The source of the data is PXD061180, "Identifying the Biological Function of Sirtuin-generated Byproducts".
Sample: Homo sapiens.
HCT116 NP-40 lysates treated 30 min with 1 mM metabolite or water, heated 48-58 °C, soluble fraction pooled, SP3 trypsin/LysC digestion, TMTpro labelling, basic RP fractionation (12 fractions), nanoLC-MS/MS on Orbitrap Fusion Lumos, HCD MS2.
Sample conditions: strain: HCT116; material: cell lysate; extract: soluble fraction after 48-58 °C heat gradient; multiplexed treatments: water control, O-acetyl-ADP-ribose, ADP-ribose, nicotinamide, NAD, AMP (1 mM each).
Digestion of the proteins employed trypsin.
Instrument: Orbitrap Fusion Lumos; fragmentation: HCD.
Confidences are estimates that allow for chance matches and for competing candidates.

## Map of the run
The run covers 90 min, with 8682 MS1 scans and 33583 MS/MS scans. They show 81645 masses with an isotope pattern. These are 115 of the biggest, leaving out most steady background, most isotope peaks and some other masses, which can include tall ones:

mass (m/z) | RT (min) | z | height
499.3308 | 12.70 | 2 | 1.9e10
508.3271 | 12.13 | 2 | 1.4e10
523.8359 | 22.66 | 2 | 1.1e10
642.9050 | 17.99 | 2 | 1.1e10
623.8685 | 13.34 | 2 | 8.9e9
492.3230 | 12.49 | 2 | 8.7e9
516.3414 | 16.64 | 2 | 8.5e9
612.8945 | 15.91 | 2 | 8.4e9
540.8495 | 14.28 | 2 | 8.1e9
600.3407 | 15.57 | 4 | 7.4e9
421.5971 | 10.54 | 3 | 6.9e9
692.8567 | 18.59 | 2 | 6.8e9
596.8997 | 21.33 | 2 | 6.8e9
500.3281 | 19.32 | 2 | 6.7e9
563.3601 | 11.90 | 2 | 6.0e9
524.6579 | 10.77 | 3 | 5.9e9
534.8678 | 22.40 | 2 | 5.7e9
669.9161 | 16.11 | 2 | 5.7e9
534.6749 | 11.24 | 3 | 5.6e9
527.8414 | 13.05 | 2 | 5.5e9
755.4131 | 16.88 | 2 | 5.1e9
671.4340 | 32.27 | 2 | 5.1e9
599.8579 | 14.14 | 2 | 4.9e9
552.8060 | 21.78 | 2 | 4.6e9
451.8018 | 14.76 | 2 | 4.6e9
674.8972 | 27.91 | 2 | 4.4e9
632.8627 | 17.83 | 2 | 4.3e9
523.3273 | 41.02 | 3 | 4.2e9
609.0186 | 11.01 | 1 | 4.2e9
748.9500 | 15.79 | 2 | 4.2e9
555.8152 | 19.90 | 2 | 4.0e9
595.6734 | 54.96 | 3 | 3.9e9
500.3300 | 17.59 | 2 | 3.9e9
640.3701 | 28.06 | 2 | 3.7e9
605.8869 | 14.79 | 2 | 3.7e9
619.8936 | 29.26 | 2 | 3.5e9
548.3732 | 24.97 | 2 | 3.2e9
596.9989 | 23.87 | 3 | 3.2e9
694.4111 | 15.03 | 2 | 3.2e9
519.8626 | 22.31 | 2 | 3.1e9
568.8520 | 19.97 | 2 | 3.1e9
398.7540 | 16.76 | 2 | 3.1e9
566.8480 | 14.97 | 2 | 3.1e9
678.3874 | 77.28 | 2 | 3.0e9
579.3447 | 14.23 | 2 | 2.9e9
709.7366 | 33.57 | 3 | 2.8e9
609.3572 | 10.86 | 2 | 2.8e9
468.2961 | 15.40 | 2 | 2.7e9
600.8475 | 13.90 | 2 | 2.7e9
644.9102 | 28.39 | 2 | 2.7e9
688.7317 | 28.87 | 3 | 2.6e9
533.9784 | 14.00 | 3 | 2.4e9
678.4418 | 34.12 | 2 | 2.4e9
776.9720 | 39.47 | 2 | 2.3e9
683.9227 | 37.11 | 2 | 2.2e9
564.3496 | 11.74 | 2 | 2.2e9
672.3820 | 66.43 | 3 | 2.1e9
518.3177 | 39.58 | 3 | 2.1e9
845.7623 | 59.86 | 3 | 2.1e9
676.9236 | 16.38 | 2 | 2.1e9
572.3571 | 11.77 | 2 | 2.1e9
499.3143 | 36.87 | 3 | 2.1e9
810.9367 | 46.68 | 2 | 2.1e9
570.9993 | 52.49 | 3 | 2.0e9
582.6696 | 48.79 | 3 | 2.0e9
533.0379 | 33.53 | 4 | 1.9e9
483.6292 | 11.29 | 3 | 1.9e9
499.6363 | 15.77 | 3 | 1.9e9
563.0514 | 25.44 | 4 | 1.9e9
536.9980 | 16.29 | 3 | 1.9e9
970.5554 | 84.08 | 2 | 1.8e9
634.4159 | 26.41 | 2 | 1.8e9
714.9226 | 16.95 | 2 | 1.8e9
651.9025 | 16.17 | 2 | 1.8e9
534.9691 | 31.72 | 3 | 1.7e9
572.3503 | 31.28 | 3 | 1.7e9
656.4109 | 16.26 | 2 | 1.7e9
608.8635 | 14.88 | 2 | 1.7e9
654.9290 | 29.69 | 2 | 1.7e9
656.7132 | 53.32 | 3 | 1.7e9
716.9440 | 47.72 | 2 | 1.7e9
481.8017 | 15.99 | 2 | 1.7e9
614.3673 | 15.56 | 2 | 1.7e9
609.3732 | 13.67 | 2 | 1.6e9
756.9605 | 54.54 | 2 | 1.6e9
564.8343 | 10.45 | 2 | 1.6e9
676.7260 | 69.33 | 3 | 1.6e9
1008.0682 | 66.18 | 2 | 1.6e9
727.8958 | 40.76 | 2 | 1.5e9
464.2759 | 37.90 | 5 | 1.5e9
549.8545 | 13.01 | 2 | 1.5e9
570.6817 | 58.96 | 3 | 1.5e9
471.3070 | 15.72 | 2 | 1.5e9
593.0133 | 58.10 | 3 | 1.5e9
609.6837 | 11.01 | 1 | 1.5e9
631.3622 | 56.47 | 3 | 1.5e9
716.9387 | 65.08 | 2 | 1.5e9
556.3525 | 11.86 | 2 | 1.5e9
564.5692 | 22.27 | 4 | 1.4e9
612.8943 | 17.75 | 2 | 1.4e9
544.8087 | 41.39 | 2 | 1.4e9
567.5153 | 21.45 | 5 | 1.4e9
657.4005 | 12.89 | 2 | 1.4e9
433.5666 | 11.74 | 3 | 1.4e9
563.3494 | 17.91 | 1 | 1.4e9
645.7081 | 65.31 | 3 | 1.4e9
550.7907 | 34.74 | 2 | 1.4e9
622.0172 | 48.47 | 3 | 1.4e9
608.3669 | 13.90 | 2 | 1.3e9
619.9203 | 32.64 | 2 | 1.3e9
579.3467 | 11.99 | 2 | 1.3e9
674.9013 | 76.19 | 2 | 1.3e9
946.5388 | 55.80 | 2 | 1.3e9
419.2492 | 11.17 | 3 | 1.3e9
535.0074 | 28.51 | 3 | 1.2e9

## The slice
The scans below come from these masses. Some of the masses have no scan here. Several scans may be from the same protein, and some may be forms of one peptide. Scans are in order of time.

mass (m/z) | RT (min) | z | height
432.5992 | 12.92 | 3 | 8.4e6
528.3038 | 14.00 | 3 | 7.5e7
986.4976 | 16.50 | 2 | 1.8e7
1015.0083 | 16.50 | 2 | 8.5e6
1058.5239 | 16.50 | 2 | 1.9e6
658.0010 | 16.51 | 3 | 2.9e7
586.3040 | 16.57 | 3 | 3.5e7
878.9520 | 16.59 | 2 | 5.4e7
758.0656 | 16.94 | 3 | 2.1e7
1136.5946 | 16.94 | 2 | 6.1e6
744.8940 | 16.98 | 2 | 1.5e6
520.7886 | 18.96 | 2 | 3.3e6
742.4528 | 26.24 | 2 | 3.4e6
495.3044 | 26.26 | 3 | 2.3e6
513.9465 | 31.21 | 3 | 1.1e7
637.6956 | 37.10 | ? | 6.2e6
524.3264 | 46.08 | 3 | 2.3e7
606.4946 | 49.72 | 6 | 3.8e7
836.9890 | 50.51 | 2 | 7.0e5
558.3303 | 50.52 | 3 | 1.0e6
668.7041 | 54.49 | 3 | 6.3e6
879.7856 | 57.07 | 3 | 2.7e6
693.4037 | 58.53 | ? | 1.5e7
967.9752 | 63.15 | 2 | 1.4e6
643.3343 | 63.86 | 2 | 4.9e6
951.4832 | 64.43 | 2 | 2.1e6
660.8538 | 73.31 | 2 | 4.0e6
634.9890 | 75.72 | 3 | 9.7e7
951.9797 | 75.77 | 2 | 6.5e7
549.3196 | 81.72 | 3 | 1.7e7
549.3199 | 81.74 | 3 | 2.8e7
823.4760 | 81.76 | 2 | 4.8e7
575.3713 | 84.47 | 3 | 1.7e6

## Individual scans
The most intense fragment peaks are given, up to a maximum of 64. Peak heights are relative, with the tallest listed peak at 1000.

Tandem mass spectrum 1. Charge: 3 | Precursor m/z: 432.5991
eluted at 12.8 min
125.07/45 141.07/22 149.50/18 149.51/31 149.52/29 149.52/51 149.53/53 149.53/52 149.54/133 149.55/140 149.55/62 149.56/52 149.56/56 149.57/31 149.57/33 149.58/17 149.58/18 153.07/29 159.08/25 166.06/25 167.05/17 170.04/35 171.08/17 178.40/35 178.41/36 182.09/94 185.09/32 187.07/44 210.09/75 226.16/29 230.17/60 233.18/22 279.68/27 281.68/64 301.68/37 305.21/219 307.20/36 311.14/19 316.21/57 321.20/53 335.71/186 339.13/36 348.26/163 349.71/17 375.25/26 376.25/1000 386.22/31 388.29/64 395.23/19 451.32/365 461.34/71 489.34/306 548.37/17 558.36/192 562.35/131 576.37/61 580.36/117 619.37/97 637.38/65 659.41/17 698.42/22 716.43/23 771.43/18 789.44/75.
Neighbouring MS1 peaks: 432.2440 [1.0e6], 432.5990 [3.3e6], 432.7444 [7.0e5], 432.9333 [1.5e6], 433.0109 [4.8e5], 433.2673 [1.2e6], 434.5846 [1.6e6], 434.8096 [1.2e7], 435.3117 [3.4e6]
Peak identities: -
Plausible peptides: unknown

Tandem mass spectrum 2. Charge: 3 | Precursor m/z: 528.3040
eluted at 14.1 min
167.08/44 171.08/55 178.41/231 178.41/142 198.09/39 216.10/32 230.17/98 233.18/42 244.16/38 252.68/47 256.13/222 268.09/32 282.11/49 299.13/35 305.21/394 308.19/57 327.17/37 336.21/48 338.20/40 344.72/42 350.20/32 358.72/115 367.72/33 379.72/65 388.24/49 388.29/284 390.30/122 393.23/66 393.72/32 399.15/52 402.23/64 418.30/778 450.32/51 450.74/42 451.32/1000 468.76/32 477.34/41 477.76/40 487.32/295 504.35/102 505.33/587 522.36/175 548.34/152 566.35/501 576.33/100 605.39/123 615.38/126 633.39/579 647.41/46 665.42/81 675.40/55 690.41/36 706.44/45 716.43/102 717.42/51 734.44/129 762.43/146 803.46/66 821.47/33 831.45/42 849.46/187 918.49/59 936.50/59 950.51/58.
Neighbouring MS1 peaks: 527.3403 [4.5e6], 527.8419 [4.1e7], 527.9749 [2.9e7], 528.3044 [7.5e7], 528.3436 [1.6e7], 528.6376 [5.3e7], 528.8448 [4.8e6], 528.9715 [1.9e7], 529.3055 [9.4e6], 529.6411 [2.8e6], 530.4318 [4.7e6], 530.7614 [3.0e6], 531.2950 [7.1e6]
Peak identities: 451.32 = y1, 675.40 = y3, 338.20 = y3²⁺, 762.43 = y4, 849.46 = y5, 936.50 = y6, 468.76 = y6²⁺, 647.41 = b2, 734.44 = b3, 367.72 = b3²⁺, 821.47 = b4, 831.45 = y5-H2O, 918.49 = y6-H2O, 716.43 = b3-H2O, 358.72 = b3-H2O²⁺, 803.46 = b4-H2O, 402.23 = b4-H2O²⁺, 706.44 = a3, 305.21 = cleaved tag
Plausible peptides:
* (tmtpro)-WRSSSSHK(tmtpro) (0.60)
From: Dual specificity protein kinase CLK1 (CLK1, P49759), if the peptide is right

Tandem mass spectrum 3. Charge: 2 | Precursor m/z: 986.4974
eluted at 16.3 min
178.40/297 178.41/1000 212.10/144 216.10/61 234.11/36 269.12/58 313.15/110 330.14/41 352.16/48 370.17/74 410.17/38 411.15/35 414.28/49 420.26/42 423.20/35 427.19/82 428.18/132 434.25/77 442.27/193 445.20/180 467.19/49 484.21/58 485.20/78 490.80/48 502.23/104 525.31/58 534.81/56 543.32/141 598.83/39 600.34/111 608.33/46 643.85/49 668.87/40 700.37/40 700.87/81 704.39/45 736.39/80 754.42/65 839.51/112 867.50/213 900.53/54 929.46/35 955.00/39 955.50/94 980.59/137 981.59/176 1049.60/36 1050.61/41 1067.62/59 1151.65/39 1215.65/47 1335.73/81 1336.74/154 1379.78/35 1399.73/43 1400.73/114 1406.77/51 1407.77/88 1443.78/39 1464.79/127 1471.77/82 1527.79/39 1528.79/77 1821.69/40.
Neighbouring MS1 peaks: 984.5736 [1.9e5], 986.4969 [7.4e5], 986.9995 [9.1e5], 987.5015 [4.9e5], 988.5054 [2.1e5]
Peak identities: 234.11 = y2, 445.20 = y4, 502.23 = y5, 442.27 = b1, 543.32 = b2, 600.34 = b3, 754.42 = b5, 867.50 = b6, 980.59 = b7, 1067.62 = b8, 1399.73 = b11, 700.37 = b11²⁺, 1527.79 = b13, 216.10 = y2-H2O, 330.14 = y3-H2O, 427.19 = y4-H2O, 428.18 = y4-NH3, 484.21 = y5-H2O, 485.20 = y5-NH3, 525.31 = b2-H2O, 1049.60 = b8-H2O, 598.83 = b9-H2O²⁺, 1335.73 = b11-CH4SO, 1406.77 = b12-CH4SO, 414.28 = a1, 839.51 = a6, 212.10 = internal-GPG, 269.12 = internal-GPN, 313.15 = internal-PNT, 370.17 = internal-GPNT, 1050.61 = b8-H2O iso1
Plausible peptides:
* (tmtpro)-HTGPGILSM(ox)ANAGPNTN (0.99)
From: Peptidyl-prolyl cis-trans isomerase A (PPIA, P62937)

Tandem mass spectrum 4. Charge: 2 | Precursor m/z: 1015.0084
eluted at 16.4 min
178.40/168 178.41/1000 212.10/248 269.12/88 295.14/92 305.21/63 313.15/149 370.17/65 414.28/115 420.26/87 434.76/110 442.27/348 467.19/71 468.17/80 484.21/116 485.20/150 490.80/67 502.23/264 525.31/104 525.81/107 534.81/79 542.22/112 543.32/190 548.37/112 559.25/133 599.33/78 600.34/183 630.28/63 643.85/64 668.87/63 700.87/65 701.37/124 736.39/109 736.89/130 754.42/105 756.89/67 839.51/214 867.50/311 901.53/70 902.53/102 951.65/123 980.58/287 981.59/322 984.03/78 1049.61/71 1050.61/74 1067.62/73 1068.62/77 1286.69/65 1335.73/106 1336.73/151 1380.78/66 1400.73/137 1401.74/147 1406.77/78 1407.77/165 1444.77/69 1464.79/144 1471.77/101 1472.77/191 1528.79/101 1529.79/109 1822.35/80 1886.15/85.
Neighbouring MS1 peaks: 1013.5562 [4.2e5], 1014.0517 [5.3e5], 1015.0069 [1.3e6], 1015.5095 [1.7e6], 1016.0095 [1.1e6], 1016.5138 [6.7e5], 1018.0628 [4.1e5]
Against scan 3, the neutral mass is about 57.02 Da heavier. The two peak together, so the shorter may have broken off the longer in the ion source. Recurring here: that scan's b1, b2, b3, b5, b6, b7 and b8. Moved by the same mass: scan 3's y4 to 502.23 (y5 here), y5 to 559.25 (y6 here).
Peak identities: 502.23 = y5, 559.25 = y6, 630.28 = y7, 442.27 = b1, 543.32 = b2, 600.34 = b3, 754.42 = b5, 867.50 = b6, 980.58 = b7, 1067.62 = b8, 484.21 = y5-H2O, 485.20 = y5-NH3, 542.22 = y6-NH3, 525.31 = b2-H2O, 1049.61 = b8-H2O, 1335.73 = b11-CH4SO, 1406.77 = b12-CH4SO, 414.28 = a1, 839.51 = a6, 212.10 = internal-GPG, 269.12 = internal-GPN, 295.14 = internal-PNT-H2O, 313.15 = internal-PNT, 370.17 = internal-GPNT, 305.21 = cleaved tag, 981.59 = b7 iso1, 1050.61 = b8-H2O iso1, 1068.62 = b8 iso1, 1336.73 = b11-CH4SO iso1
Plausible peptides:
* (tmtpro)-HTGPGILSM(ox)ANAGPNTNG (0.99)
From: Peptidyl-prolyl cis-trans isomerase A (PPIA, P62937)

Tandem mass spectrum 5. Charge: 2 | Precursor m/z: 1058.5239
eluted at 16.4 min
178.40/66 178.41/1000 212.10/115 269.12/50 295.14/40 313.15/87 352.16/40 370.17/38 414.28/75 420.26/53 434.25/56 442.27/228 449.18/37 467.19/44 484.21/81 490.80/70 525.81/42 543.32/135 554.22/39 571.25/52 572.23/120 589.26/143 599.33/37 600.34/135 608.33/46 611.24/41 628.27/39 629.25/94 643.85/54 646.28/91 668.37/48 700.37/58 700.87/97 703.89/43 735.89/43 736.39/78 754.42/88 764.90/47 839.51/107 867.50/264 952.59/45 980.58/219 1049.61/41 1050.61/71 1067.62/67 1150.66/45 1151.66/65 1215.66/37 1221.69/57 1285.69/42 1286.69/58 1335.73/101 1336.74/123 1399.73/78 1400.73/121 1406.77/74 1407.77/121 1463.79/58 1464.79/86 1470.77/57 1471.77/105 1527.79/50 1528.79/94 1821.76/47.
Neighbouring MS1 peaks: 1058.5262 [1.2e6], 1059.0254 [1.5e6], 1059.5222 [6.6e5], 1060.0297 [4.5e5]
Compared with scan 4, this peptide measures about 87.03 Da heavier. The two peak together, so the shorter may have broken off the longer in the ion source. Recurring here: scan 4's b1, b2, b3, b5, b6, b7 and b8. Shifted by that mass: that scan's y5 to 589.26 (y6 here), y6 to 646.28 (y7 here).
Peak identities: 589.26 = y6, 646.28 = y7, 442.27 = b1, 543.32 = b2, 600.34 = b3, 754.42 = b5, 867.50 = b6, 980.58 = b7, 1067.62 = b8, 1285.69 = b10, 1399.73 = b11, 700.37 = b11²⁺, 1470.77 = b12, 735.89 = b12²⁺, 1527.79 = b13, 571.25 = y6-H2O, 572.23 = y6-NH3, 628.27 = y7-H2O, 629.25 = y7-NH3, 1049.61 = b8-H2O, 1150.66 = b9-CH4SO, 1221.69 = b10-CH4SO, 1335.73 = b11-CH4SO, 1406.77 = b12-CH4SO, 1463.79 = b13-CH4SO, 414.28 = a1, 839.51 = a6, 952.59 = a7, 212.10 = internal-GPG, 269.12 = internal-GPN, 295.14 = internal-PNT-H2O, 313.15 = internal-PNT, 370.17 = internal-GPNT, 484.21 = internal-PNTNG, 700.87 = b11²⁺ iso1, 1151.66 = b9-CH4SO iso1, 1286.69 = b10 iso1, 1336.74 = b11-CH4SO iso1, 1400.73 = b11 iso1, 1407.77 = b12-CH4SO iso1, 1464.79 = b13-CH4SO iso1
Plausible peptides:
* (tmtpro)-HTGPGILSM(ox)ANAGPNTNGS (0.99)
From: Peptidyl-prolyl cis-trans isomerase A (PPIA, P62937)

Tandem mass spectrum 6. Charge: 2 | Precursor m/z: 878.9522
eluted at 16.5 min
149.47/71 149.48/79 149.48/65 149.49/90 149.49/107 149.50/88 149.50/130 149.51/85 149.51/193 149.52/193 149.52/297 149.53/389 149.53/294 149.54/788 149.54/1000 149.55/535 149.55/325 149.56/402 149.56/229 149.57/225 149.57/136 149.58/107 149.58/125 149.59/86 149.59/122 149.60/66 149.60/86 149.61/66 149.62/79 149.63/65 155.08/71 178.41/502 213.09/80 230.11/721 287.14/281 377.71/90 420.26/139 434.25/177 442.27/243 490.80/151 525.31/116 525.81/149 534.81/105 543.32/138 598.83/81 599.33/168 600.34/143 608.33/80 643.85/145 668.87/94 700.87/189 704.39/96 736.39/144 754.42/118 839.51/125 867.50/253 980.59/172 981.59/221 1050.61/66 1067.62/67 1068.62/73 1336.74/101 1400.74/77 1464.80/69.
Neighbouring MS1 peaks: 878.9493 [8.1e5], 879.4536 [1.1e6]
Compared with scan 3, the neutral mass is about 215.09 Da lighter. Shared peaks include scan 3's b1, b2, b3, b5, b6, b7 and b8. Moved by the same mass: scan 3's y4 to 230.11 (y2 here), y5 to 287.14 (y3 here).
Peak identities: 230.11 = y2, 287.14 = y3, 442.27 = b1, 543.32 = b2, 600.34 = b3, 754.42 = b5, 867.50 = b6, 980.59 = b7, 490.80 = b7²⁺, 1067.62 = b8, 213.09 = y2-NH3, 525.31 = b2-H2O, 598.83 = b9-H2O²⁺, 839.51 = a6, 1068.62 = b8 iso1
Plausible peptides:
* (tmtpro)-HTGPGILSM(ox)ANAGPN (0.99)
From: Peptidyl-prolyl cis-trans isomerase A (PPIA, P62937)

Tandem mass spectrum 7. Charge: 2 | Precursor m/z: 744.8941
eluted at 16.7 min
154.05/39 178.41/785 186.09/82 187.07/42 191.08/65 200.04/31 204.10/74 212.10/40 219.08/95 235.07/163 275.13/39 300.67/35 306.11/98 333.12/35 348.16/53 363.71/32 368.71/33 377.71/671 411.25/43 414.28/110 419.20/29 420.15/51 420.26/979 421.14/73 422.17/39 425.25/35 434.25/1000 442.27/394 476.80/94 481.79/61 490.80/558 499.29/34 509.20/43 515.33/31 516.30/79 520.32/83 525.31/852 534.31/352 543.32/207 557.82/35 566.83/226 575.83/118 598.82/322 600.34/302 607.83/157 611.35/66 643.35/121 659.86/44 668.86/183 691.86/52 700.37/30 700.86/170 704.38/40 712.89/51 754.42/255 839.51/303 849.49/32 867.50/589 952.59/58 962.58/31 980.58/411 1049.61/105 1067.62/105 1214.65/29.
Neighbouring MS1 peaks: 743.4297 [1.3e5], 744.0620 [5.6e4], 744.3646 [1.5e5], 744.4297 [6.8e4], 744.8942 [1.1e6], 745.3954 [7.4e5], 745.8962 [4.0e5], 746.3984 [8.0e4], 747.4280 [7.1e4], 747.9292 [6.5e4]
Relative to scan 6, this peptide measures about 268.12 Da lighter. The peaks in common include that scan's b1, b2, b3, b5, b6, b7, b7²⁺ and b8.
Peak identities: 204.10 = y2, 275.13 = y3, 422.17 = y4, 509.20 = y5, 442.27 = b1, 543.32 = b2, 600.34 = b3, 754.42 = b5, 867.50 = b6, 434.25 = b6²⁺, 980.58 = b7, 490.80 = b7²⁺, 1067.62 = b8, 534.31 = b8²⁺, 1214.65 = b9, 607.83 = b9²⁺, 643.35 = b10²⁺, 700.37 = b11²⁺, 186.09 = y2-H2O, 187.07 = y2-NH3, 525.31 = b2-H2O, 849.49 = b6-H2O, 425.25 = b6-H2O²⁺, 962.58 = b7-H2O, 481.79 = b7-H2O²⁺, 1049.61 = b8-H2O, 598.82 = b9-H2O²⁺, 691.86 = b11-NH3²⁺, 414.28 = a1, 515.33 = a2, 839.51 = a6, 952.59 = a7, 712.89 = parent-CH4SO²⁺, 191.08 = internal-M(ox)A-CO, 212.10 = internal-GPG, 219.08 = internal-M(ox)A, 235.07 = internal-SM(ox), 306.11 = internal-SM(ox)A, 333.12 = internal-M(ox)AN, 348.16 = internal-LSM(ox), 419.20 = internal-LSM(ox)A, 420.15 = internal-SM(ox)AN
Plausible peptides:
* (tmtpro)-HTGPGILSM(ox)ANA (0.99)
From: Peptidyl-prolyl cis-trans isomerase A (PPIA, P62937)

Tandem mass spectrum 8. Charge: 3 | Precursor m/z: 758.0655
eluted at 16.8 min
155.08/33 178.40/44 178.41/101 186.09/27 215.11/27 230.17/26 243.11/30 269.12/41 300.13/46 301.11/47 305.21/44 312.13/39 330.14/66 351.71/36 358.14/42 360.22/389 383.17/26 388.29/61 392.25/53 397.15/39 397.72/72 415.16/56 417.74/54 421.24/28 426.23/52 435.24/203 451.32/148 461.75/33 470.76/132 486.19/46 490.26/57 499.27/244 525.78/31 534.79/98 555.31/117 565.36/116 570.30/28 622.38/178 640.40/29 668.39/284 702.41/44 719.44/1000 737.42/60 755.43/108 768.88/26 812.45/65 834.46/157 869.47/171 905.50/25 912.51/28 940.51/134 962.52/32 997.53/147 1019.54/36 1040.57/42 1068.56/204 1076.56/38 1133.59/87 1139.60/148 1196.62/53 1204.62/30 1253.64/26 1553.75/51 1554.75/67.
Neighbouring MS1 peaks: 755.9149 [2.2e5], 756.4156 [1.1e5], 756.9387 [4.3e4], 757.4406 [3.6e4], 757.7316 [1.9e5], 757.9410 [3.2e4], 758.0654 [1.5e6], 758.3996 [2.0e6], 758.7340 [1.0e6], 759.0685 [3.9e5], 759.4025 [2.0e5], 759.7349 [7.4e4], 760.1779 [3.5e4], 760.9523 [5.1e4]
Peak identities: 451.32 = y1, 565.36 = y2, 622.38 = y3, 719.44 = y4, 360.22 = y4²⁺, 834.46 = y5, 417.74 = y5²⁺, 905.50 = y6, 962.52 = y7, 1019.54 = y8, 1076.56 = y9, 1133.59 = y10, 1204.62 = y11, 392.25 = b1, 555.31 = b2, 668.39 = b3, 755.43 = b4, 812.45 = b5, 869.47 = b6, 940.51 = b7, 997.53 = b8, 1068.56 = b9, 1139.60 = b10, 1196.62 = b11, 1253.64 = b12, 1553.75 = b16, 702.41 = y4-NH3, 351.71 = y4-NH3²⁺, 737.42 = b4-H2O, 640.40 = a3, 912.51 = a7, 1040.57 = a9, 155.08 = internal-PG, 186.09 = internal-GGA, 243.11 = internal-GGAG, 269.12 = internal-PGN, 301.11 = internal-GGAD, 305.21 = cleaved tag, 1554.75 = b16 iso1
Plausible peptides:
* (tmtpro)-SYLSGGAGAAGGGGADPGNK(tmtpro) (0.99)
From: Transcriptional repressor protein YY1 (YY1, P25490)

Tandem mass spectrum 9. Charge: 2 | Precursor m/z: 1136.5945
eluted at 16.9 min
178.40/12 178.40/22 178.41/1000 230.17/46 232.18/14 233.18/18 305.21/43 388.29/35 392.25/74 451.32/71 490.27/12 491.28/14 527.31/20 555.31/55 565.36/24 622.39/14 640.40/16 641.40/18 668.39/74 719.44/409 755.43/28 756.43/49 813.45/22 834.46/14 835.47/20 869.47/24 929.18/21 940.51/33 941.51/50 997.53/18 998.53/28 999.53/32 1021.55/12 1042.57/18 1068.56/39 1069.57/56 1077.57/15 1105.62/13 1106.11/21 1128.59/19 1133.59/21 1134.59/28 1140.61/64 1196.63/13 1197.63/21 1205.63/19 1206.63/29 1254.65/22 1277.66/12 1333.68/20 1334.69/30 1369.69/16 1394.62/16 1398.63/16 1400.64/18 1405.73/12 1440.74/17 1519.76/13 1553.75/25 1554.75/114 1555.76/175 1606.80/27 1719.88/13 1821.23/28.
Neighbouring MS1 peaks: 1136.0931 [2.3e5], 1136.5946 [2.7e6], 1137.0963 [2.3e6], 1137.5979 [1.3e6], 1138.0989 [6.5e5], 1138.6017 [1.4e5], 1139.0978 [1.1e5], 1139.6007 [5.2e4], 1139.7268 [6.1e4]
Same neutral mass as scan 8, in a different charge state and at about the same time. Recurring here: that scan's b11, b16, y1, y2, y3, y4, y5 and y10.
Peak identities: 451.32 = y1, 565.36 = y2, 622.39 = y3, 719.44 = y4, 834.46 = y5, 1133.59 = y10, 392.25 = b1, 555.31 = b2, 668.39 = b3, 755.43 = b4, 869.47 = b6, 940.51 = b7, 997.53 = b8, 1068.56 = b9, 1196.63 = b11, 1553.75 = b16, 527.31 = a2, 640.40 = a3, 305.21 = cleaved tag, 1134.59 = y10 iso1
Plausible peptides:
* (tmtpro)-SYLSGGAGAAGGGGADPGNK(tmtpro) (0.99)
From: Transcriptional repressor protein YY1 (YY1, P25490)

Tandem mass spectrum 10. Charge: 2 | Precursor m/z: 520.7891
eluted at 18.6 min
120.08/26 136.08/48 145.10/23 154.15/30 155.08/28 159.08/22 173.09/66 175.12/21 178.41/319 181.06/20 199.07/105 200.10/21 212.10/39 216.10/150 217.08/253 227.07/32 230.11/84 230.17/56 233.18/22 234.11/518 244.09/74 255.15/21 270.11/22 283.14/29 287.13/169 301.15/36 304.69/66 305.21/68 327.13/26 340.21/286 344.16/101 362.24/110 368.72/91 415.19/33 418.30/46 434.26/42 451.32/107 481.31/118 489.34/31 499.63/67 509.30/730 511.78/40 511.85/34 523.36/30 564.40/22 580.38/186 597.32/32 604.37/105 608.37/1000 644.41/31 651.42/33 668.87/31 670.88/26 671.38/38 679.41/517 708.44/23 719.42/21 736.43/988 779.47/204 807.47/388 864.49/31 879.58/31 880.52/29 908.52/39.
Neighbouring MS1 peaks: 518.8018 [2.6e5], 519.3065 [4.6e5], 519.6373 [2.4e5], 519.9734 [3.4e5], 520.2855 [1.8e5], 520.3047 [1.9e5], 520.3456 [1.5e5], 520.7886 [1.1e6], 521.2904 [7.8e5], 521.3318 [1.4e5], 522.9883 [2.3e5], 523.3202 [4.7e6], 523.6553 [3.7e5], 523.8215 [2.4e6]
Peak identities: 234.11 = y2, 362.24 = b1, 509.30 = b2, 608.37 = b3, 679.41 = b4, 736.43 = b5, 807.47 = b6, 908.52 = b7, 216.10 = y2-H2O, 217.08 = y2-NH3, 287.13 = y3-H2O, 344.16 = y4-H2O, 415.19 = y5-H2O, 481.31 = a2, 580.38 = a3, 651.42 = a4, 708.44 = a5, 779.47 = a6, 880.52 = a7, 511.78 = parent-H2O²⁺, 145.10 = internal-AT-CO, 155.08 = internal-AT-H2O, 173.09 = internal-AT, 200.10 = internal-AGA, 212.10 = internal-GAT-H2O, 230.11 = internal-GAT, 301.15 = internal-AGAT, 120.08 = Imm-F, 305.21 = cleaved tag
Plausible peptides:
* (tmtpro)-GFVAGATN (0.99)
From: Late secretory pathway protein AVL9 homolog (AVL9, Q8NBF6)

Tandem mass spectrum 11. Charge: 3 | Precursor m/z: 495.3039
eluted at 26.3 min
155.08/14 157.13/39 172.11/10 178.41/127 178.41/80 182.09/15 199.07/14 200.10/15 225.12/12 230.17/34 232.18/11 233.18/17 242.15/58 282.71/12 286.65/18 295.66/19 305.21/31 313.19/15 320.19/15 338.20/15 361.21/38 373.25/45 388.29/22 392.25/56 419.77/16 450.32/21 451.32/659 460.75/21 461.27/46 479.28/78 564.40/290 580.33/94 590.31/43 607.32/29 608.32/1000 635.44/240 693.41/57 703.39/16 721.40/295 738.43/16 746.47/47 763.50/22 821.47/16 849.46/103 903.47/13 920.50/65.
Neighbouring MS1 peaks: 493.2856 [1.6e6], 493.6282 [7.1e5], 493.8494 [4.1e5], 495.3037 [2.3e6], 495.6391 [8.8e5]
Peak identities: 451.32 = y1, 564.40 = y2, 282.71 = y2²⁺, 635.44 = y3, 763.50 = y4, 392.25 = b1, 479.28 = b2, 608.32 = b3, 721.40 = b4, 849.46 = b5, 920.50 = b6, 746.47 = y4-NH3, 461.27 = b2-H2O, 590.31 = b3-H2O, 703.39 = b4-H2O, 903.47 = b6-NH3, 580.33 = a3, 693.41 = a4, 821.47 = a5, 172.11 = internal-QA-CO, 200.10 = internal-QA, 242.15 = internal-LQ, 313.19 = internal-LQA, 305.21 = cleaved tag
Plausible peptides:
* (tmtpro)-SSELQAIK(tmtpro) (0.99)
From: RNA-binding protein Raly (RALY, Q9UKM9)

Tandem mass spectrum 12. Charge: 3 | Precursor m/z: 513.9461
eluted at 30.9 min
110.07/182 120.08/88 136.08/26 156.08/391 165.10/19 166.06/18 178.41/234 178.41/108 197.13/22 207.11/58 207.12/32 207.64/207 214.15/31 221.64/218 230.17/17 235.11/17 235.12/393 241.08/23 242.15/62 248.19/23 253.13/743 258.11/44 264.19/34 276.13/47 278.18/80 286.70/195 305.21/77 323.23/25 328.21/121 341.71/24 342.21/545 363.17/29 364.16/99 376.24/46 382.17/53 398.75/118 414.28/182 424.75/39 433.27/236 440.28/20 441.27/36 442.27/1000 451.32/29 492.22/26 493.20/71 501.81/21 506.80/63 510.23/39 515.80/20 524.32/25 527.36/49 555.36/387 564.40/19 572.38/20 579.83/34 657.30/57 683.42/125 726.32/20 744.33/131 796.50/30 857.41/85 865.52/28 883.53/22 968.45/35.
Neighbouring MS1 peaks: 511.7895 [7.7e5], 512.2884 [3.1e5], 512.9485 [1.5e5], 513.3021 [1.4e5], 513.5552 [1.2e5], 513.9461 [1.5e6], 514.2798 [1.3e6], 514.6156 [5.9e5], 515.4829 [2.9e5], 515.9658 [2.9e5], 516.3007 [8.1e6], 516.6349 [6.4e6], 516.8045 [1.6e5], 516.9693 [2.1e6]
Peak identities: 156.08 = y1, 253.13 = y2, 382.17 = y3, 510.23 = y4, 657.30 = y5, 744.33 = y6, 857.41 = y7, 442.27 = b1, 221.64 = b1²⁺, 555.36 = b2, 278.18 = b2²⁺, 683.42 = b3, 342.21 = b3²⁺, 796.50 = b4, 398.75 = b4²⁺, 883.53 = b5, 515.80 = b6²⁺, 579.83 = b7²⁺, 235.12 = y2-H2O, 364.16 = y3-H2O, 492.22 = y4-H2O, 493.20 = y4-NH3, 726.32 = y6-H2O, 968.45 = y8-NH3, 865.52 = b5-H2O, 433.27 = b5-H2O²⁺, 506.80 = b6-H2O²⁺, 414.28 = a1, 527.36 = a2, 207.11 = internal-SF-CO, 214.15 = internal-LQ-CO, 235.11 = internal-SF, 242.15 = internal-LQ, 258.11 = internal-QE, 276.13 = internal-FQ, 363.17 = internal-SFQ, 110.07 = Imm-H, 120.08 = Imm-F, 305.21 = cleaved tag
Plausible peptides:
* (tmtpro)-HLQLSFQEPH (0.99)
From: Forkhead box protein K1 (FOXK1, P85037)

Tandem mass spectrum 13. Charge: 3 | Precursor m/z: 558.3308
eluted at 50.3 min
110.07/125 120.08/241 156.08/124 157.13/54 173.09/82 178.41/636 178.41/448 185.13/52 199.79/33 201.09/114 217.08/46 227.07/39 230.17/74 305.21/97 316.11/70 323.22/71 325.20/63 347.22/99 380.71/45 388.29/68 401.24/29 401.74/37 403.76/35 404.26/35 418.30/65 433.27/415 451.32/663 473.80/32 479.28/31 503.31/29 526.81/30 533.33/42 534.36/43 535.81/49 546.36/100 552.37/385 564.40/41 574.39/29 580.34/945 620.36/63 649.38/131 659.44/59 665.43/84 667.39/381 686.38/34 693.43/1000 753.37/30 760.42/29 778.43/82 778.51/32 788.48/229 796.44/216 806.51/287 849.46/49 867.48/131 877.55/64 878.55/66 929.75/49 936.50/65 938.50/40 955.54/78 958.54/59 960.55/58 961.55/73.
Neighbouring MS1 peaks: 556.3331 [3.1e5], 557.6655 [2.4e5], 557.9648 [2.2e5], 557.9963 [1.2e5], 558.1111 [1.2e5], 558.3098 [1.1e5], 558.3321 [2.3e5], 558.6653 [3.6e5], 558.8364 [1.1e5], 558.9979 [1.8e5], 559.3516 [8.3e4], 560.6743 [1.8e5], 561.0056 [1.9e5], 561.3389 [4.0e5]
Peak identities: 451.32 = y1, 552.37 = y2, 667.39 = y3, 796.44 = y4, 867.48 = y5, 433.27 = b1, 580.34 = b2, 693.43 = b3, 806.51 = b4, 877.55 = b5, 534.36 = y2-H2O, 649.38 = y3-H2O, 325.20 = y3-H2O²⁺, 778.43 = y4-H2O, 849.46 = y5-H2O, 665.43 = a3, 778.51 = a4, 157.13 = internal-LA-CO, 173.09 = internal-AE-CO, 185.13 = internal-LA, 201.09 = internal-AE, 217.08 = internal-DT, 316.11 = internal-AED, 120.08 = Imm-F, 305.21 = cleaved tag, 878.55 = b5 iso1
Plausible peptides:
* (tmtpro)-QFLLAEDTK(tmtpro) (0.99)
From: Structural maintenance of chromosomes protein 2 (SMC2, O95347)

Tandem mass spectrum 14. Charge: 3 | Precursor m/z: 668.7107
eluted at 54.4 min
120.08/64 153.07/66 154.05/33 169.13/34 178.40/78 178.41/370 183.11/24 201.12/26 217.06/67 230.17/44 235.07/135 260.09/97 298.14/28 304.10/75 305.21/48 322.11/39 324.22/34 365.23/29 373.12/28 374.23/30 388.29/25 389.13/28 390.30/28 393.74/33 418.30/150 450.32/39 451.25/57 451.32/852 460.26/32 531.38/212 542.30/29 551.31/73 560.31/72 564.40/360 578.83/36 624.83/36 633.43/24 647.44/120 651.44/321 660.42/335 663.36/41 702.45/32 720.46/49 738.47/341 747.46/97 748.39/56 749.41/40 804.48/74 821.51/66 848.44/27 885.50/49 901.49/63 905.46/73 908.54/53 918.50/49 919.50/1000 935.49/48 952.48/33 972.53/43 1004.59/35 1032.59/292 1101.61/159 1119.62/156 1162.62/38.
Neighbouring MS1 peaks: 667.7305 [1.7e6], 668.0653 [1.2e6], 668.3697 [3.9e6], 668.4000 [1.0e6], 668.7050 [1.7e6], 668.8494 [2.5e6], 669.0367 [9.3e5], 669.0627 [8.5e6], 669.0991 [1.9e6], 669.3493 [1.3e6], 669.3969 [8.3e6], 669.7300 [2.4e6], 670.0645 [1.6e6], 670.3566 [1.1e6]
Peak identities: 451.32 = y1, 564.40 = y2, 651.44 = y3, 738.47 = y4, 885.50 = y5, 972.53 = y6, 418.30 = b1, 531.38 = b2, 660.42 = b3, 747.46 = b4, 804.48 = b5, 919.50 = b6, 1032.59 = b7, 1119.62 = b8, 633.43 = y3-H2O, 720.46 = y4-H2O, 821.51 = y5-CH4SO, 908.54 = y6-CH4SO, 901.49 = b6-H2O, 1101.61 = b8-H2O, 390.30 = a1, 1004.59 = a7, 183.11 = internal-LS-H2O, 201.12 = internal-LS, 217.06 = internal-SM(ox)-H2O, 235.07 = internal-SM(ox), 260.09 = internal-SGD, 304.10 = internal-SM(ox)S-H2O, 322.11 = internal-SM(ox)S, 389.13 = internal-ESGD, 305.21 = cleaved tag
Plausible peptides:
* (tmtpro)-LLESGDLSM(ox)SSIK(tmtpro) (0.99)
From: AP-3 complex subunit delta-1 (AP3D1, O14617)
Likely co-fragmented peptide: (tmtpro)-QTGTGWIGGPVPVK(tmtpro)/3 at m/z 669.06, with 647.44 = y3, 749.41 = b5, 935.49 = b6, 1162.62 = b9

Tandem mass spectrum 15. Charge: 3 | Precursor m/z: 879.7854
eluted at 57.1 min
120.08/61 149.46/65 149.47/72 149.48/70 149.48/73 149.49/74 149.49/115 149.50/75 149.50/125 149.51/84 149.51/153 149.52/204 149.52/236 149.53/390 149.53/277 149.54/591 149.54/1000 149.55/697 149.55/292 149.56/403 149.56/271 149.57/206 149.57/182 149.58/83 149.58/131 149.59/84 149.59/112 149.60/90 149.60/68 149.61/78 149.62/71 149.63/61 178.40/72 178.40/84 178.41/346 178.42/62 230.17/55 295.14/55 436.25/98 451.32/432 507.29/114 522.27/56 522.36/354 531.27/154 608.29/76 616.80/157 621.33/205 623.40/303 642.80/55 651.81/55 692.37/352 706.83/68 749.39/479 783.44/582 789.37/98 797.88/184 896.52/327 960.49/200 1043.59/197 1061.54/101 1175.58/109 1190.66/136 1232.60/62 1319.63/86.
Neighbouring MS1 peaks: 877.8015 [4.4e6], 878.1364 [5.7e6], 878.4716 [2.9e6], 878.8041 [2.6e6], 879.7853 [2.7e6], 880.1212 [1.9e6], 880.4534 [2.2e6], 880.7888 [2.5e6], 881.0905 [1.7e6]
Peak identities: 451.32 = y1, 522.36 = y2, 623.40 = y3, 783.44 = y4, 896.52 = y5, 1043.59 = y6, 1190.66 = y7, 436.25 = b1, 507.29 = b2, 621.33 = b3, 692.37 = b4, 749.39 = b5, 960.49 = b7, 1061.54 = b8, 1175.58 = b9, 1232.60 = b10, 1319.63 = b11, 120.08 = Imm-F
Plausible peptides:
* (tmtpro)-MANAGPNTNGSQFFIC(cam)TAK(tmtpro) (0.99)
From: Peptidyl-prolyl cis-trans isomerase A (PPIA, P62937) (or a close relative)

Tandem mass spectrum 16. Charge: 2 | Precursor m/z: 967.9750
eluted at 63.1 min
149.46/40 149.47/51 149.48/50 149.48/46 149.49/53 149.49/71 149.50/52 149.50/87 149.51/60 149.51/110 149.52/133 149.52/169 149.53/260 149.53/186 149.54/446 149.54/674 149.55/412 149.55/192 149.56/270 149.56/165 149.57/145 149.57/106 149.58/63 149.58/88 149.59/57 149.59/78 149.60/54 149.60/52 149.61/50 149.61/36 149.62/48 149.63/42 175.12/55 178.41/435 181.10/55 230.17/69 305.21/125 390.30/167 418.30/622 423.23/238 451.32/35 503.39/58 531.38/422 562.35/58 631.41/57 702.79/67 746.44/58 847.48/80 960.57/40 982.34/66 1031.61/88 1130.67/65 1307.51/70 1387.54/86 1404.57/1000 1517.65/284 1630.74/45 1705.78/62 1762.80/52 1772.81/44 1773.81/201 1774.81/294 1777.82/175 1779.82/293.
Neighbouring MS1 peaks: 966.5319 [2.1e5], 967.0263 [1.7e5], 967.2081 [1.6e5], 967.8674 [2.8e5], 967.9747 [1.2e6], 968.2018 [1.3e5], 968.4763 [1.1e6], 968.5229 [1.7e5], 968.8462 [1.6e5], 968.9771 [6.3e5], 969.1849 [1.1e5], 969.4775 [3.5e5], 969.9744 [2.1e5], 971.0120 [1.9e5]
Peak identities: 175.12 = y1, 423.23 = y3, 1307.51 = y11, 1404.57 = y12, 702.79 = y12²⁺, 1517.65 = y13, 418.30 = b1, 531.38 = b2, 1387.54 = y12-NH3, 390.30 = a1, 503.39 = a2, 305.21 = cleaved tag
Plausible peptides:
* (tmtpro)-IIPGFM(diox)C(cam)QGGDFTR (0.40)
From: Peptidyl-prolyl cis-trans isomerase A (PPIA, P62937) (or a close relative), if the peptide is right

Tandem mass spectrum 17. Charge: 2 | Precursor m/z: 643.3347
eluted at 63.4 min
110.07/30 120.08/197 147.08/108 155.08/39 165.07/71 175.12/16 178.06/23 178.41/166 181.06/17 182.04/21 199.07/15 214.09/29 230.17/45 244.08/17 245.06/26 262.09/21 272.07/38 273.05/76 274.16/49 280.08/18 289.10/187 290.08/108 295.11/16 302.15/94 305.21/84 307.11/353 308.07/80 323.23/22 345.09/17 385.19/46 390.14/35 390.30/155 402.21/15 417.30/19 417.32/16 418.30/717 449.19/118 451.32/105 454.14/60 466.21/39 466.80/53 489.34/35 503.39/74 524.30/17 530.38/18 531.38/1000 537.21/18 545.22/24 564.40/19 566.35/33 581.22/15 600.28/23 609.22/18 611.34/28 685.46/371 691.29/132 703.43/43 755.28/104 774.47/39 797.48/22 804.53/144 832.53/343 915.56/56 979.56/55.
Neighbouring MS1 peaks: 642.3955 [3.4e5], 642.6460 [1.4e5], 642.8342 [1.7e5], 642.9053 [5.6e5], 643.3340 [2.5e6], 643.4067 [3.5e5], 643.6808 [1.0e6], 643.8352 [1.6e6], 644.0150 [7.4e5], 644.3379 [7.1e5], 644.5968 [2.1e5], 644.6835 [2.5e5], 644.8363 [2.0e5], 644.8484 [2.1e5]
Peak identities: 147.08 = y1, 307.11 = y2, 454.14 = y3, 755.28 = y6, 418.30 = b1, 531.38 = b2, 685.46 = b4, 832.53 = b5, 979.56 = b6, 289.10 = y2-H2O, 290.08 = y2-NH3, 390.14 = y3-CH4SO, 537.21 = y4-CH4SO, 691.29 = y6-CH4SO, 915.56 = b6-CH4SO, 390.30 = a1, 503.39 = a2, 804.53 = a5, 611.34 = parent-CH4SO²⁺, 155.08 = internal-PG, 280.08 = internal-M(ox)C(cam)-CO, 295.11 = internal-FM(ox), 302.15 = internal-PGF, 308.07 = internal-M(ox)C(cam), 449.19 = internal-PGFM(ox), 609.22 = internal-PGFM(ox)C(cam), 120.08 = Imm-F, 305.21 = cleaved tag
Plausible peptides:
* (tmtpro)-IIPGFM(ox)C(cam)Q (0.99)
From: Peptidyl-prolyl cis-trans isomerase A (PPIA, P62937) (or a close relative)

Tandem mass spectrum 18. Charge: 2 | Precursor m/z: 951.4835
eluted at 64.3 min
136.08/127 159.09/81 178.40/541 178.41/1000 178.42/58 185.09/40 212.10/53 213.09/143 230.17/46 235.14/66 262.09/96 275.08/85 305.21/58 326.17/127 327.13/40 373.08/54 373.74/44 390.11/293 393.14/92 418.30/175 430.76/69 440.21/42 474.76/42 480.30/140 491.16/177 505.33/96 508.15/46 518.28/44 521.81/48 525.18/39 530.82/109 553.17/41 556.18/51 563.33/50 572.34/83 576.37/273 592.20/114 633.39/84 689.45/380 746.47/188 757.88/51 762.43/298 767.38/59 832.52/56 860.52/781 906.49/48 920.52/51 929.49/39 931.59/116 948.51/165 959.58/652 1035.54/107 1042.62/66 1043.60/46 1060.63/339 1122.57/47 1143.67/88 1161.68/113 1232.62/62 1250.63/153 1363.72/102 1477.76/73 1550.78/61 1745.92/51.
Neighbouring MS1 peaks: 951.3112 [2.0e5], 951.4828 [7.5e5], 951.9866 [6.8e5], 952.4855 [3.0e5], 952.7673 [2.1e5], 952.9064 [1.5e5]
Peak identities: 418.30 = b1, 505.33 = b2, 576.37 = b3, 689.45 = b4, 746.47 = b5, 860.52 = b6, 959.58 = b7, 1060.63 = b8, 1161.68 = b9, 1550.78 = b12, 1042.62 = b8-H2O, 1043.60 = b8-NH3, 1143.67 = b9-H2O, 832.52 = a6, 931.59 = a7, 390.11 = internal-C(cam)ND, 393.14 = internal-NDY, 491.16 = internal-TC(cam)ND, 553.17 = internal-C(cam)NDY, 136.08 = Imm-Y, 305.21 = cleaved tag
Plausible peptides:
* (tmtpro)-LSALGNVTTC(cam)NDYVA (0.99)
From: Eukaryotic translation initiation factor 6 (EIF6, P56537)

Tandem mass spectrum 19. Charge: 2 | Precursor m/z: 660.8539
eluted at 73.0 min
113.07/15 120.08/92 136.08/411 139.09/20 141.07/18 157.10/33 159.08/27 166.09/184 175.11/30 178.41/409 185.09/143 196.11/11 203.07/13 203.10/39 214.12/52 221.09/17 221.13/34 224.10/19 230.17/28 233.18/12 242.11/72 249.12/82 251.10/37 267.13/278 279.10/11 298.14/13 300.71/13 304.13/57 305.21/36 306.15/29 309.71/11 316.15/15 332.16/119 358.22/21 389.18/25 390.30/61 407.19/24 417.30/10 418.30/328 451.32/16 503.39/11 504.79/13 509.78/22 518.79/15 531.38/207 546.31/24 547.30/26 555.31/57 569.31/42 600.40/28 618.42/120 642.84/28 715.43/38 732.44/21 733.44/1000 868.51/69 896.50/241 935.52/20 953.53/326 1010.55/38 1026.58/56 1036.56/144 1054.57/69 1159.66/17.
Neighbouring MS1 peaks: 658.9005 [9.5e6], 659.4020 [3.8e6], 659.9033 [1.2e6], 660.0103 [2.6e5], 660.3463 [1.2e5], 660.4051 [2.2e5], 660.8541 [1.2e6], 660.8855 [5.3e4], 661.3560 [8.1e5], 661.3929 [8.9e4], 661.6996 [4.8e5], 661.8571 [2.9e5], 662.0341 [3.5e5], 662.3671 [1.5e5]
Peak identities: 166.09 = y1, 267.13 = y2, 418.30 = b1, 531.38 = b2, 618.42 = b3, 733.44 = b4, 896.50 = b5, 953.53 = b6, 1054.57 = b7, 249.12 = y2-H2O, 407.19 = y4-H2O, 600.40 = b3-H2O, 715.43 = b4-H2O, 935.52 = b6-H2O, 1036.56 = b7-H2O, 390.30 = a1, 503.39 = a2, 868.51 = a5, 1026.58 = a7, 141.07 = internal-GT-H2O, 159.08 = internal-GT, 175.11 = internal-TT-CO, 185.09 = internal-TT-H2O, 203.07 = internal-SD, 203.10 = internal-TT, 221.09 = internal-YG, 251.10 = internal-DY-CO, 279.10 = internal-DY, 298.14 = internal-LSD-H2O, 316.15 = internal-LSD, 120.08 = Imm-F, 136.08 = Imm-Y, 305.21 = cleaved tag
Plausible peptides:
* (tmtpro)-ILSDYGTTF (0.99)
From: Late secretory pathway protein AVL9 homolog (AVL9, Q8NBF6)

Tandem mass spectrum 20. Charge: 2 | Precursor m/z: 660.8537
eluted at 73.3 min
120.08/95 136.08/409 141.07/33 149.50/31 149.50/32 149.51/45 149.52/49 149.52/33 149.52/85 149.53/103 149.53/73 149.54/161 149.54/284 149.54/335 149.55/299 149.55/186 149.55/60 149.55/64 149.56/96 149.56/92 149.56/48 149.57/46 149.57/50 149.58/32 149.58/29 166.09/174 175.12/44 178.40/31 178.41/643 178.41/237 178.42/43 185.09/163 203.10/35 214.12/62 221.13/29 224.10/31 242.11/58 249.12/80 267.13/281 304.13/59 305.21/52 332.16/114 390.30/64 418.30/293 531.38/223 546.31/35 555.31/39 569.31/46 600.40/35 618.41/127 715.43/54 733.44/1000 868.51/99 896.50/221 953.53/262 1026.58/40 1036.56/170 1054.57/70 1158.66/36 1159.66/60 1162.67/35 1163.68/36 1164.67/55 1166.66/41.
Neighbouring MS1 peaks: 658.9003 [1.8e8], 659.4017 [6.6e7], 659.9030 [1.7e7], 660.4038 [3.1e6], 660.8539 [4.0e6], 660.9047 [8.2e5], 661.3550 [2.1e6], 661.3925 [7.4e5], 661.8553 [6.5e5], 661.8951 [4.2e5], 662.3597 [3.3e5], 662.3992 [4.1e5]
The same precursor as scan 19 and at about the same time. Recurring here: that scan's b2, b3, b4, b5, b6, b7, y1 and y2.
Peak identities: 166.09 = y1, 267.13 = y2, 418.30 = b1, 531.38 = b2, 618.41 = b3, 733.44 = b4, 896.50 = b5, 953.53 = b6, 1054.57 = b7, 249.12 = y2-H2O, 600.40 = b3-H2O, 715.43 = b4-H2O, 1036.56 = b7-H2O, 390.30 = a1, 868.51 = a5, 1026.58 = a7, 185.09 = internal-TT-H2O, 203.10 = internal-TT, 120.08 = Imm-F, 136.08 = Imm-Y, 305.21 = cleaved tag
Plausible peptides:
* (tmtpro)-ILSDYGTTF (0.99)
From: Late secretory pathway protein AVL9 homolog (AVL9, Q8NBF6)

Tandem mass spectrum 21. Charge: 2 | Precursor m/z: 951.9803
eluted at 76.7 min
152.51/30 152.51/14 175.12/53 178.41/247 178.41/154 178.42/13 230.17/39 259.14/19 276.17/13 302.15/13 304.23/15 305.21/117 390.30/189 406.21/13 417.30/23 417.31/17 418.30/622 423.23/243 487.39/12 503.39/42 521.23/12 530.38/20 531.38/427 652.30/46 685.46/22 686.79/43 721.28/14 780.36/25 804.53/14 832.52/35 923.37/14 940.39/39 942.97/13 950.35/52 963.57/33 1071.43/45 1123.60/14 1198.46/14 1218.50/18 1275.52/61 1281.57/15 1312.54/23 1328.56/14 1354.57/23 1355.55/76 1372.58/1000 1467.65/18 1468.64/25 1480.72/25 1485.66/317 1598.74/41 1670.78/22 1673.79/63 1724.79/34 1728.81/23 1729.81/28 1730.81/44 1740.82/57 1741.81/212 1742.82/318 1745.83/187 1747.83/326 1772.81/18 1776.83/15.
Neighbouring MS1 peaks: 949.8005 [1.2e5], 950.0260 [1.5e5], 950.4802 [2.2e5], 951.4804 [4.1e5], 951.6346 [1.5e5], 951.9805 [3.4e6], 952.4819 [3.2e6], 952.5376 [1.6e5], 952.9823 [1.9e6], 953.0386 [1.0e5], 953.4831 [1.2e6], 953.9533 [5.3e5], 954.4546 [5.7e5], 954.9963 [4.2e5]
Relative to scan 17, the neutral mass is about 617.29 Da heavier. The peaks in common include scan 17's b1, b2, b4 and b5. Shifted by that mass: that scan's y3 to 1071.43 (y9 here), y6 to 1372.58 (y12 here).
Peak identities: 175.12 = y1, 276.17 = y2, 423.23 = y3, 652.30 = y6, 780.36 = y7, 940.39 = y8, 1071.43 = y9, 1218.50 = y10, 1275.52 = y11, 1372.58 = y12, 686.79 = y12²⁺, 1485.66 = y13, 418.30 = b1, 531.38 = b2, 685.46 = b4, 832.52 = b5, 963.57 = b6, 1123.60 = b7, 1480.72 = b11, 259.14 = y2-NH3, 406.21 = y3-NH3, 521.23 = y4-NH3, 923.37 = y8-NH3, 1354.57 = y12-H2O, 1355.55 = y12-NH3, 1467.65 = y13-H2O, 1468.64 = y13-NH3, 390.30 = a1, 503.39 = a2, 804.53 = a5, 942.97 = parent-H2O²⁺, 302.15 = internal-PGF, 721.28 = internal-PGFMC(cam)Q, 305.21 = cleaved tag
Plausible peptides:
* (tmtpro)-IIPGFMC(cam)QGGDFTR (0.99)
From: Peptidyl-prolyl cis-trans isomerase A (PPIA, P62937) (or a close relative)

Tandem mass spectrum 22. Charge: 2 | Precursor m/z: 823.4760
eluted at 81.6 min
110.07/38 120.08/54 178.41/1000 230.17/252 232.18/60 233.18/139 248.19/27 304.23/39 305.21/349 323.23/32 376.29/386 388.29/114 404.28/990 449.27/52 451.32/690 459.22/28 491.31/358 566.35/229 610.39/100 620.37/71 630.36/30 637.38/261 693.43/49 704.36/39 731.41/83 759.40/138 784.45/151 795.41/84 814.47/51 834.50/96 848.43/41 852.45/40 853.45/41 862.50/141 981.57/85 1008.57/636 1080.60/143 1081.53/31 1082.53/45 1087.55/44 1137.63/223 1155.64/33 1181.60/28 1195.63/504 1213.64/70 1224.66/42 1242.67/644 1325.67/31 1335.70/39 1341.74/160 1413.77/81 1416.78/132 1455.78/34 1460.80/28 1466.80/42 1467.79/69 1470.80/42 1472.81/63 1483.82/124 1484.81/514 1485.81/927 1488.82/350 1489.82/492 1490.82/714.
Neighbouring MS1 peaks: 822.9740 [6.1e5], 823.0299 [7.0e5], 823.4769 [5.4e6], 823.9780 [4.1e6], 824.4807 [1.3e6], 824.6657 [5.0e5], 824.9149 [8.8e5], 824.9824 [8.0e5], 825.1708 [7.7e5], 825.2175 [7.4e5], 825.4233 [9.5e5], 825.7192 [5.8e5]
Peak identities: 451.32 = y1, 566.35 = y2, 637.38 = y3, 784.45 = y4, 449.27 = y5²⁺, 1008.57 = y6, 1155.64 = y7, 1242.67 = y8, 404.28 = b1, 491.31 = b2, 862.50 = b5, 1080.60 = b7, 1195.63 = b8, 1137.63 = y7-H2O, 1224.66 = y8-H2O, 620.37 = b3-H2O, 731.41 = b4-H2O, 376.29 = a1, 610.39 = a3, 834.50 = a5, 814.47 = parent-H2O²⁺, 459.22 = internal-SFE(-h2o)L, 120.08 = Imm-F, 305.21 = cleaved tag
Plausible peptides:
* (tmtpro)-VSFE(-h2o)LFADK(tmtpro) (0.90)
From: Peptidyl-prolyl cis-trans isomerase A (PPIA, P62937)

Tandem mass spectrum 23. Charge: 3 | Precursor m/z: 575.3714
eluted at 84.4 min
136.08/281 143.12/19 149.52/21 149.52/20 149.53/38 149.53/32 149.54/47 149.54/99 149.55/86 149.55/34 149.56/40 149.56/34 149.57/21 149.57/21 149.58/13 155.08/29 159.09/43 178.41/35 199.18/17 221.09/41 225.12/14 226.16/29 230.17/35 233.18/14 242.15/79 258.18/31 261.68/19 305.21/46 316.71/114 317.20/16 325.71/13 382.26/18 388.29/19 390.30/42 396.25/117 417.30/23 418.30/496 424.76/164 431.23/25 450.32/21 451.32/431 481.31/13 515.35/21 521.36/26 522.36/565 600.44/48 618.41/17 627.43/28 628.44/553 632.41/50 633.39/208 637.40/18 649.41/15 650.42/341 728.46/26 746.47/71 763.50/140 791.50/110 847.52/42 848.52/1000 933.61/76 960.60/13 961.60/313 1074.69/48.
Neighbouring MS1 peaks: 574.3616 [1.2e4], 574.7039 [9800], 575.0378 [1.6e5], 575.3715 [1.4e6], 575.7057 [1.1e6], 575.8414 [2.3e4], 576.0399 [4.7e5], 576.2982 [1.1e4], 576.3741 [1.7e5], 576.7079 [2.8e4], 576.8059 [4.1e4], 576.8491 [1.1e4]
Peak identities: 451.32 = y1, 226.16 = y1²⁺, 522.36 = y2, 261.68 = y2²⁺, 650.42 = y3, 325.71 = y3²⁺, 763.50 = y4, 382.26 = y4²⁺, 933.61 = y6, 418.30 = b1, 515.35 = b2, 628.44 = b3, 791.50 = b4, 848.52 = b5, 961.60 = b6, 1074.69 = b7, 632.41 = y3-H2O, 633.39 = y3-NH3, 317.20 = y3-NH3²⁺, 746.47 = y4-NH3, 390.30 = a1, 600.44 = a3, 221.09 = internal-YG, 242.15 = internal-LQ, 431.23 = internal-PLYG, 136.08 = Imm-Y, 305.21 = cleaved tag
Plausible peptides:
* (tmtpro)-LPLYGLLQAK(tmtpro) (0.99)
From: Late secretory pathway protein AVL9 homolog (AVL9, Q8NBF6)

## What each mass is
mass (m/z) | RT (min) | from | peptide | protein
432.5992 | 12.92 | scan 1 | unassigned | -
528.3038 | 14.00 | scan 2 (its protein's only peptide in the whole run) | (tmtpro)-WRSSSSHK(tmtpro) (uncertain) | CLK1, if the peptide is right (rests on one peptide)
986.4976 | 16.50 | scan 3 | (tmtpro)-HTGPGILSM(ox)ANAGPNTN | PPIA
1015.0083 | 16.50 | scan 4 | (tmtpro)-HTGPGILSM(ox)ANAGPNTNG | PPIA
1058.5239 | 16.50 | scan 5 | (tmtpro)-HTGPGILSM(ox)ANAGPNTNGS | PPIA
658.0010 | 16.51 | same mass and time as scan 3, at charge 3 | (tmtpro)-HTGPGILSM(ox)ANAGPNTN | PPIA
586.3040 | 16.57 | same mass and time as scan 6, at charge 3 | (tmtpro)-HTGPGILSM(ox)ANAGPN | PPIA
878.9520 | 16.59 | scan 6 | (tmtpro)-HTGPGILSM(ox)ANAGPN | PPIA
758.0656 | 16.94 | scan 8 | (tmtpro)-SYLSGGAGAAGGGGADPGNK(tmtpro) | YY1
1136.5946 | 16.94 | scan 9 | (tmtpro)-SYLSGGAGAAGGGGADPGNK(tmtpro) | YY1
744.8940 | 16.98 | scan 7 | (tmtpro)-HTGPGILSM(ox)ANA | PPIA
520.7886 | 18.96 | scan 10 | (tmtpro)-GFVAGATN | AVL9
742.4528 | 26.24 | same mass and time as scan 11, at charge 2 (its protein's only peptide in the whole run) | (tmtpro)-SSELQAIK(tmtpro) | RALY (rests on one peptide)
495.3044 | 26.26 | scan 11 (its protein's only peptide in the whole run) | (tmtpro)-SSELQAIK(tmtpro) | RALY (rests on one peptide)
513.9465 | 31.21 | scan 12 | (tmtpro)-HLQLSFQEPH | FOXK1
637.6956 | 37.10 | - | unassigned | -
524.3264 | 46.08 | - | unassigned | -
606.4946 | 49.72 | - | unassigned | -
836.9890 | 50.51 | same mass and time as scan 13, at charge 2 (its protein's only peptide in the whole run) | (tmtpro)-QFLLAEDTK(tmtpro) | SMC2 (rests on one peptide)
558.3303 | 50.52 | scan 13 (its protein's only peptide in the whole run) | (tmtpro)-QFLLAEDTK(tmtpro) | SMC2 (rests on one peptide)
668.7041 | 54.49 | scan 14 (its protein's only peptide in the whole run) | (tmtpro)-LLESGDLSM(ox)SSIK(tmtpro) | AP3D1 (rests on one peptide)
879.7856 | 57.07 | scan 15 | (tmtpro)-MANAGPNTNGSQFFIC(cam)TAK(tmtpro) | PPIA (or a close relative)
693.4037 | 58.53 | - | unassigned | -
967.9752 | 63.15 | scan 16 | (tmtpro)-IIPGFM(diox)C(cam)QGGDFTR (only a guess) | PPIA (or a close relative), if the peptide is right
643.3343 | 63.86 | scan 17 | (tmtpro)-IIPGFM(ox)C(cam)Q | PPIA (or a close relative)
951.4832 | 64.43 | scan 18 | (tmtpro)-LSALGNVTTC(cam)NDYVA | EIF6
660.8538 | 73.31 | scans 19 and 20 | (tmtpro)-ILSDYGTTF | AVL9
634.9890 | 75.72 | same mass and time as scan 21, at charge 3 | (tmtpro)-IIPGFMC(cam)QGGDFTR | PPIA (or a close relative)
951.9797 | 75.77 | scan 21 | (tmtpro)-IIPGFMC(cam)QGGDFTR | PPIA (or a close relative)
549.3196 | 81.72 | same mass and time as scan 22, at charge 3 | (tmtpro)-VSFE(-h2o)LFADK(tmtpro) | PPIA
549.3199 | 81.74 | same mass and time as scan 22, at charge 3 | (tmtpro)-VSFE(-h2o)LFADK(tmtpro) | PPIA
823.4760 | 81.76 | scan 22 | (tmtpro)-VSFE(-h2o)LFADK(tmtpro) | PPIA
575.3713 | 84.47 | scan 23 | (tmtpro)-LPLYGLLQAK(tmtpro) | AVL9

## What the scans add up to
- Scans 3, 4, 5, 6, 7, 15, 17, 21 and 22: 9 peptides of Peptidyl-prolyl cis-trans isomerase A (PPIA, P62937). These scans cover residues 20-28, 56-69 and 92-118 of its 165 residues. 3 of the peptides could also come from a close relative. Scan 16 may belong here too.
- Scans 10, 19, 20 and 23: 3 peptides of Late secretory pathway protein AVL9 homolog (AVL9, Q8NBF6). These scans cover residues 124-133, 428-435 and 528-536 of its 648 residues.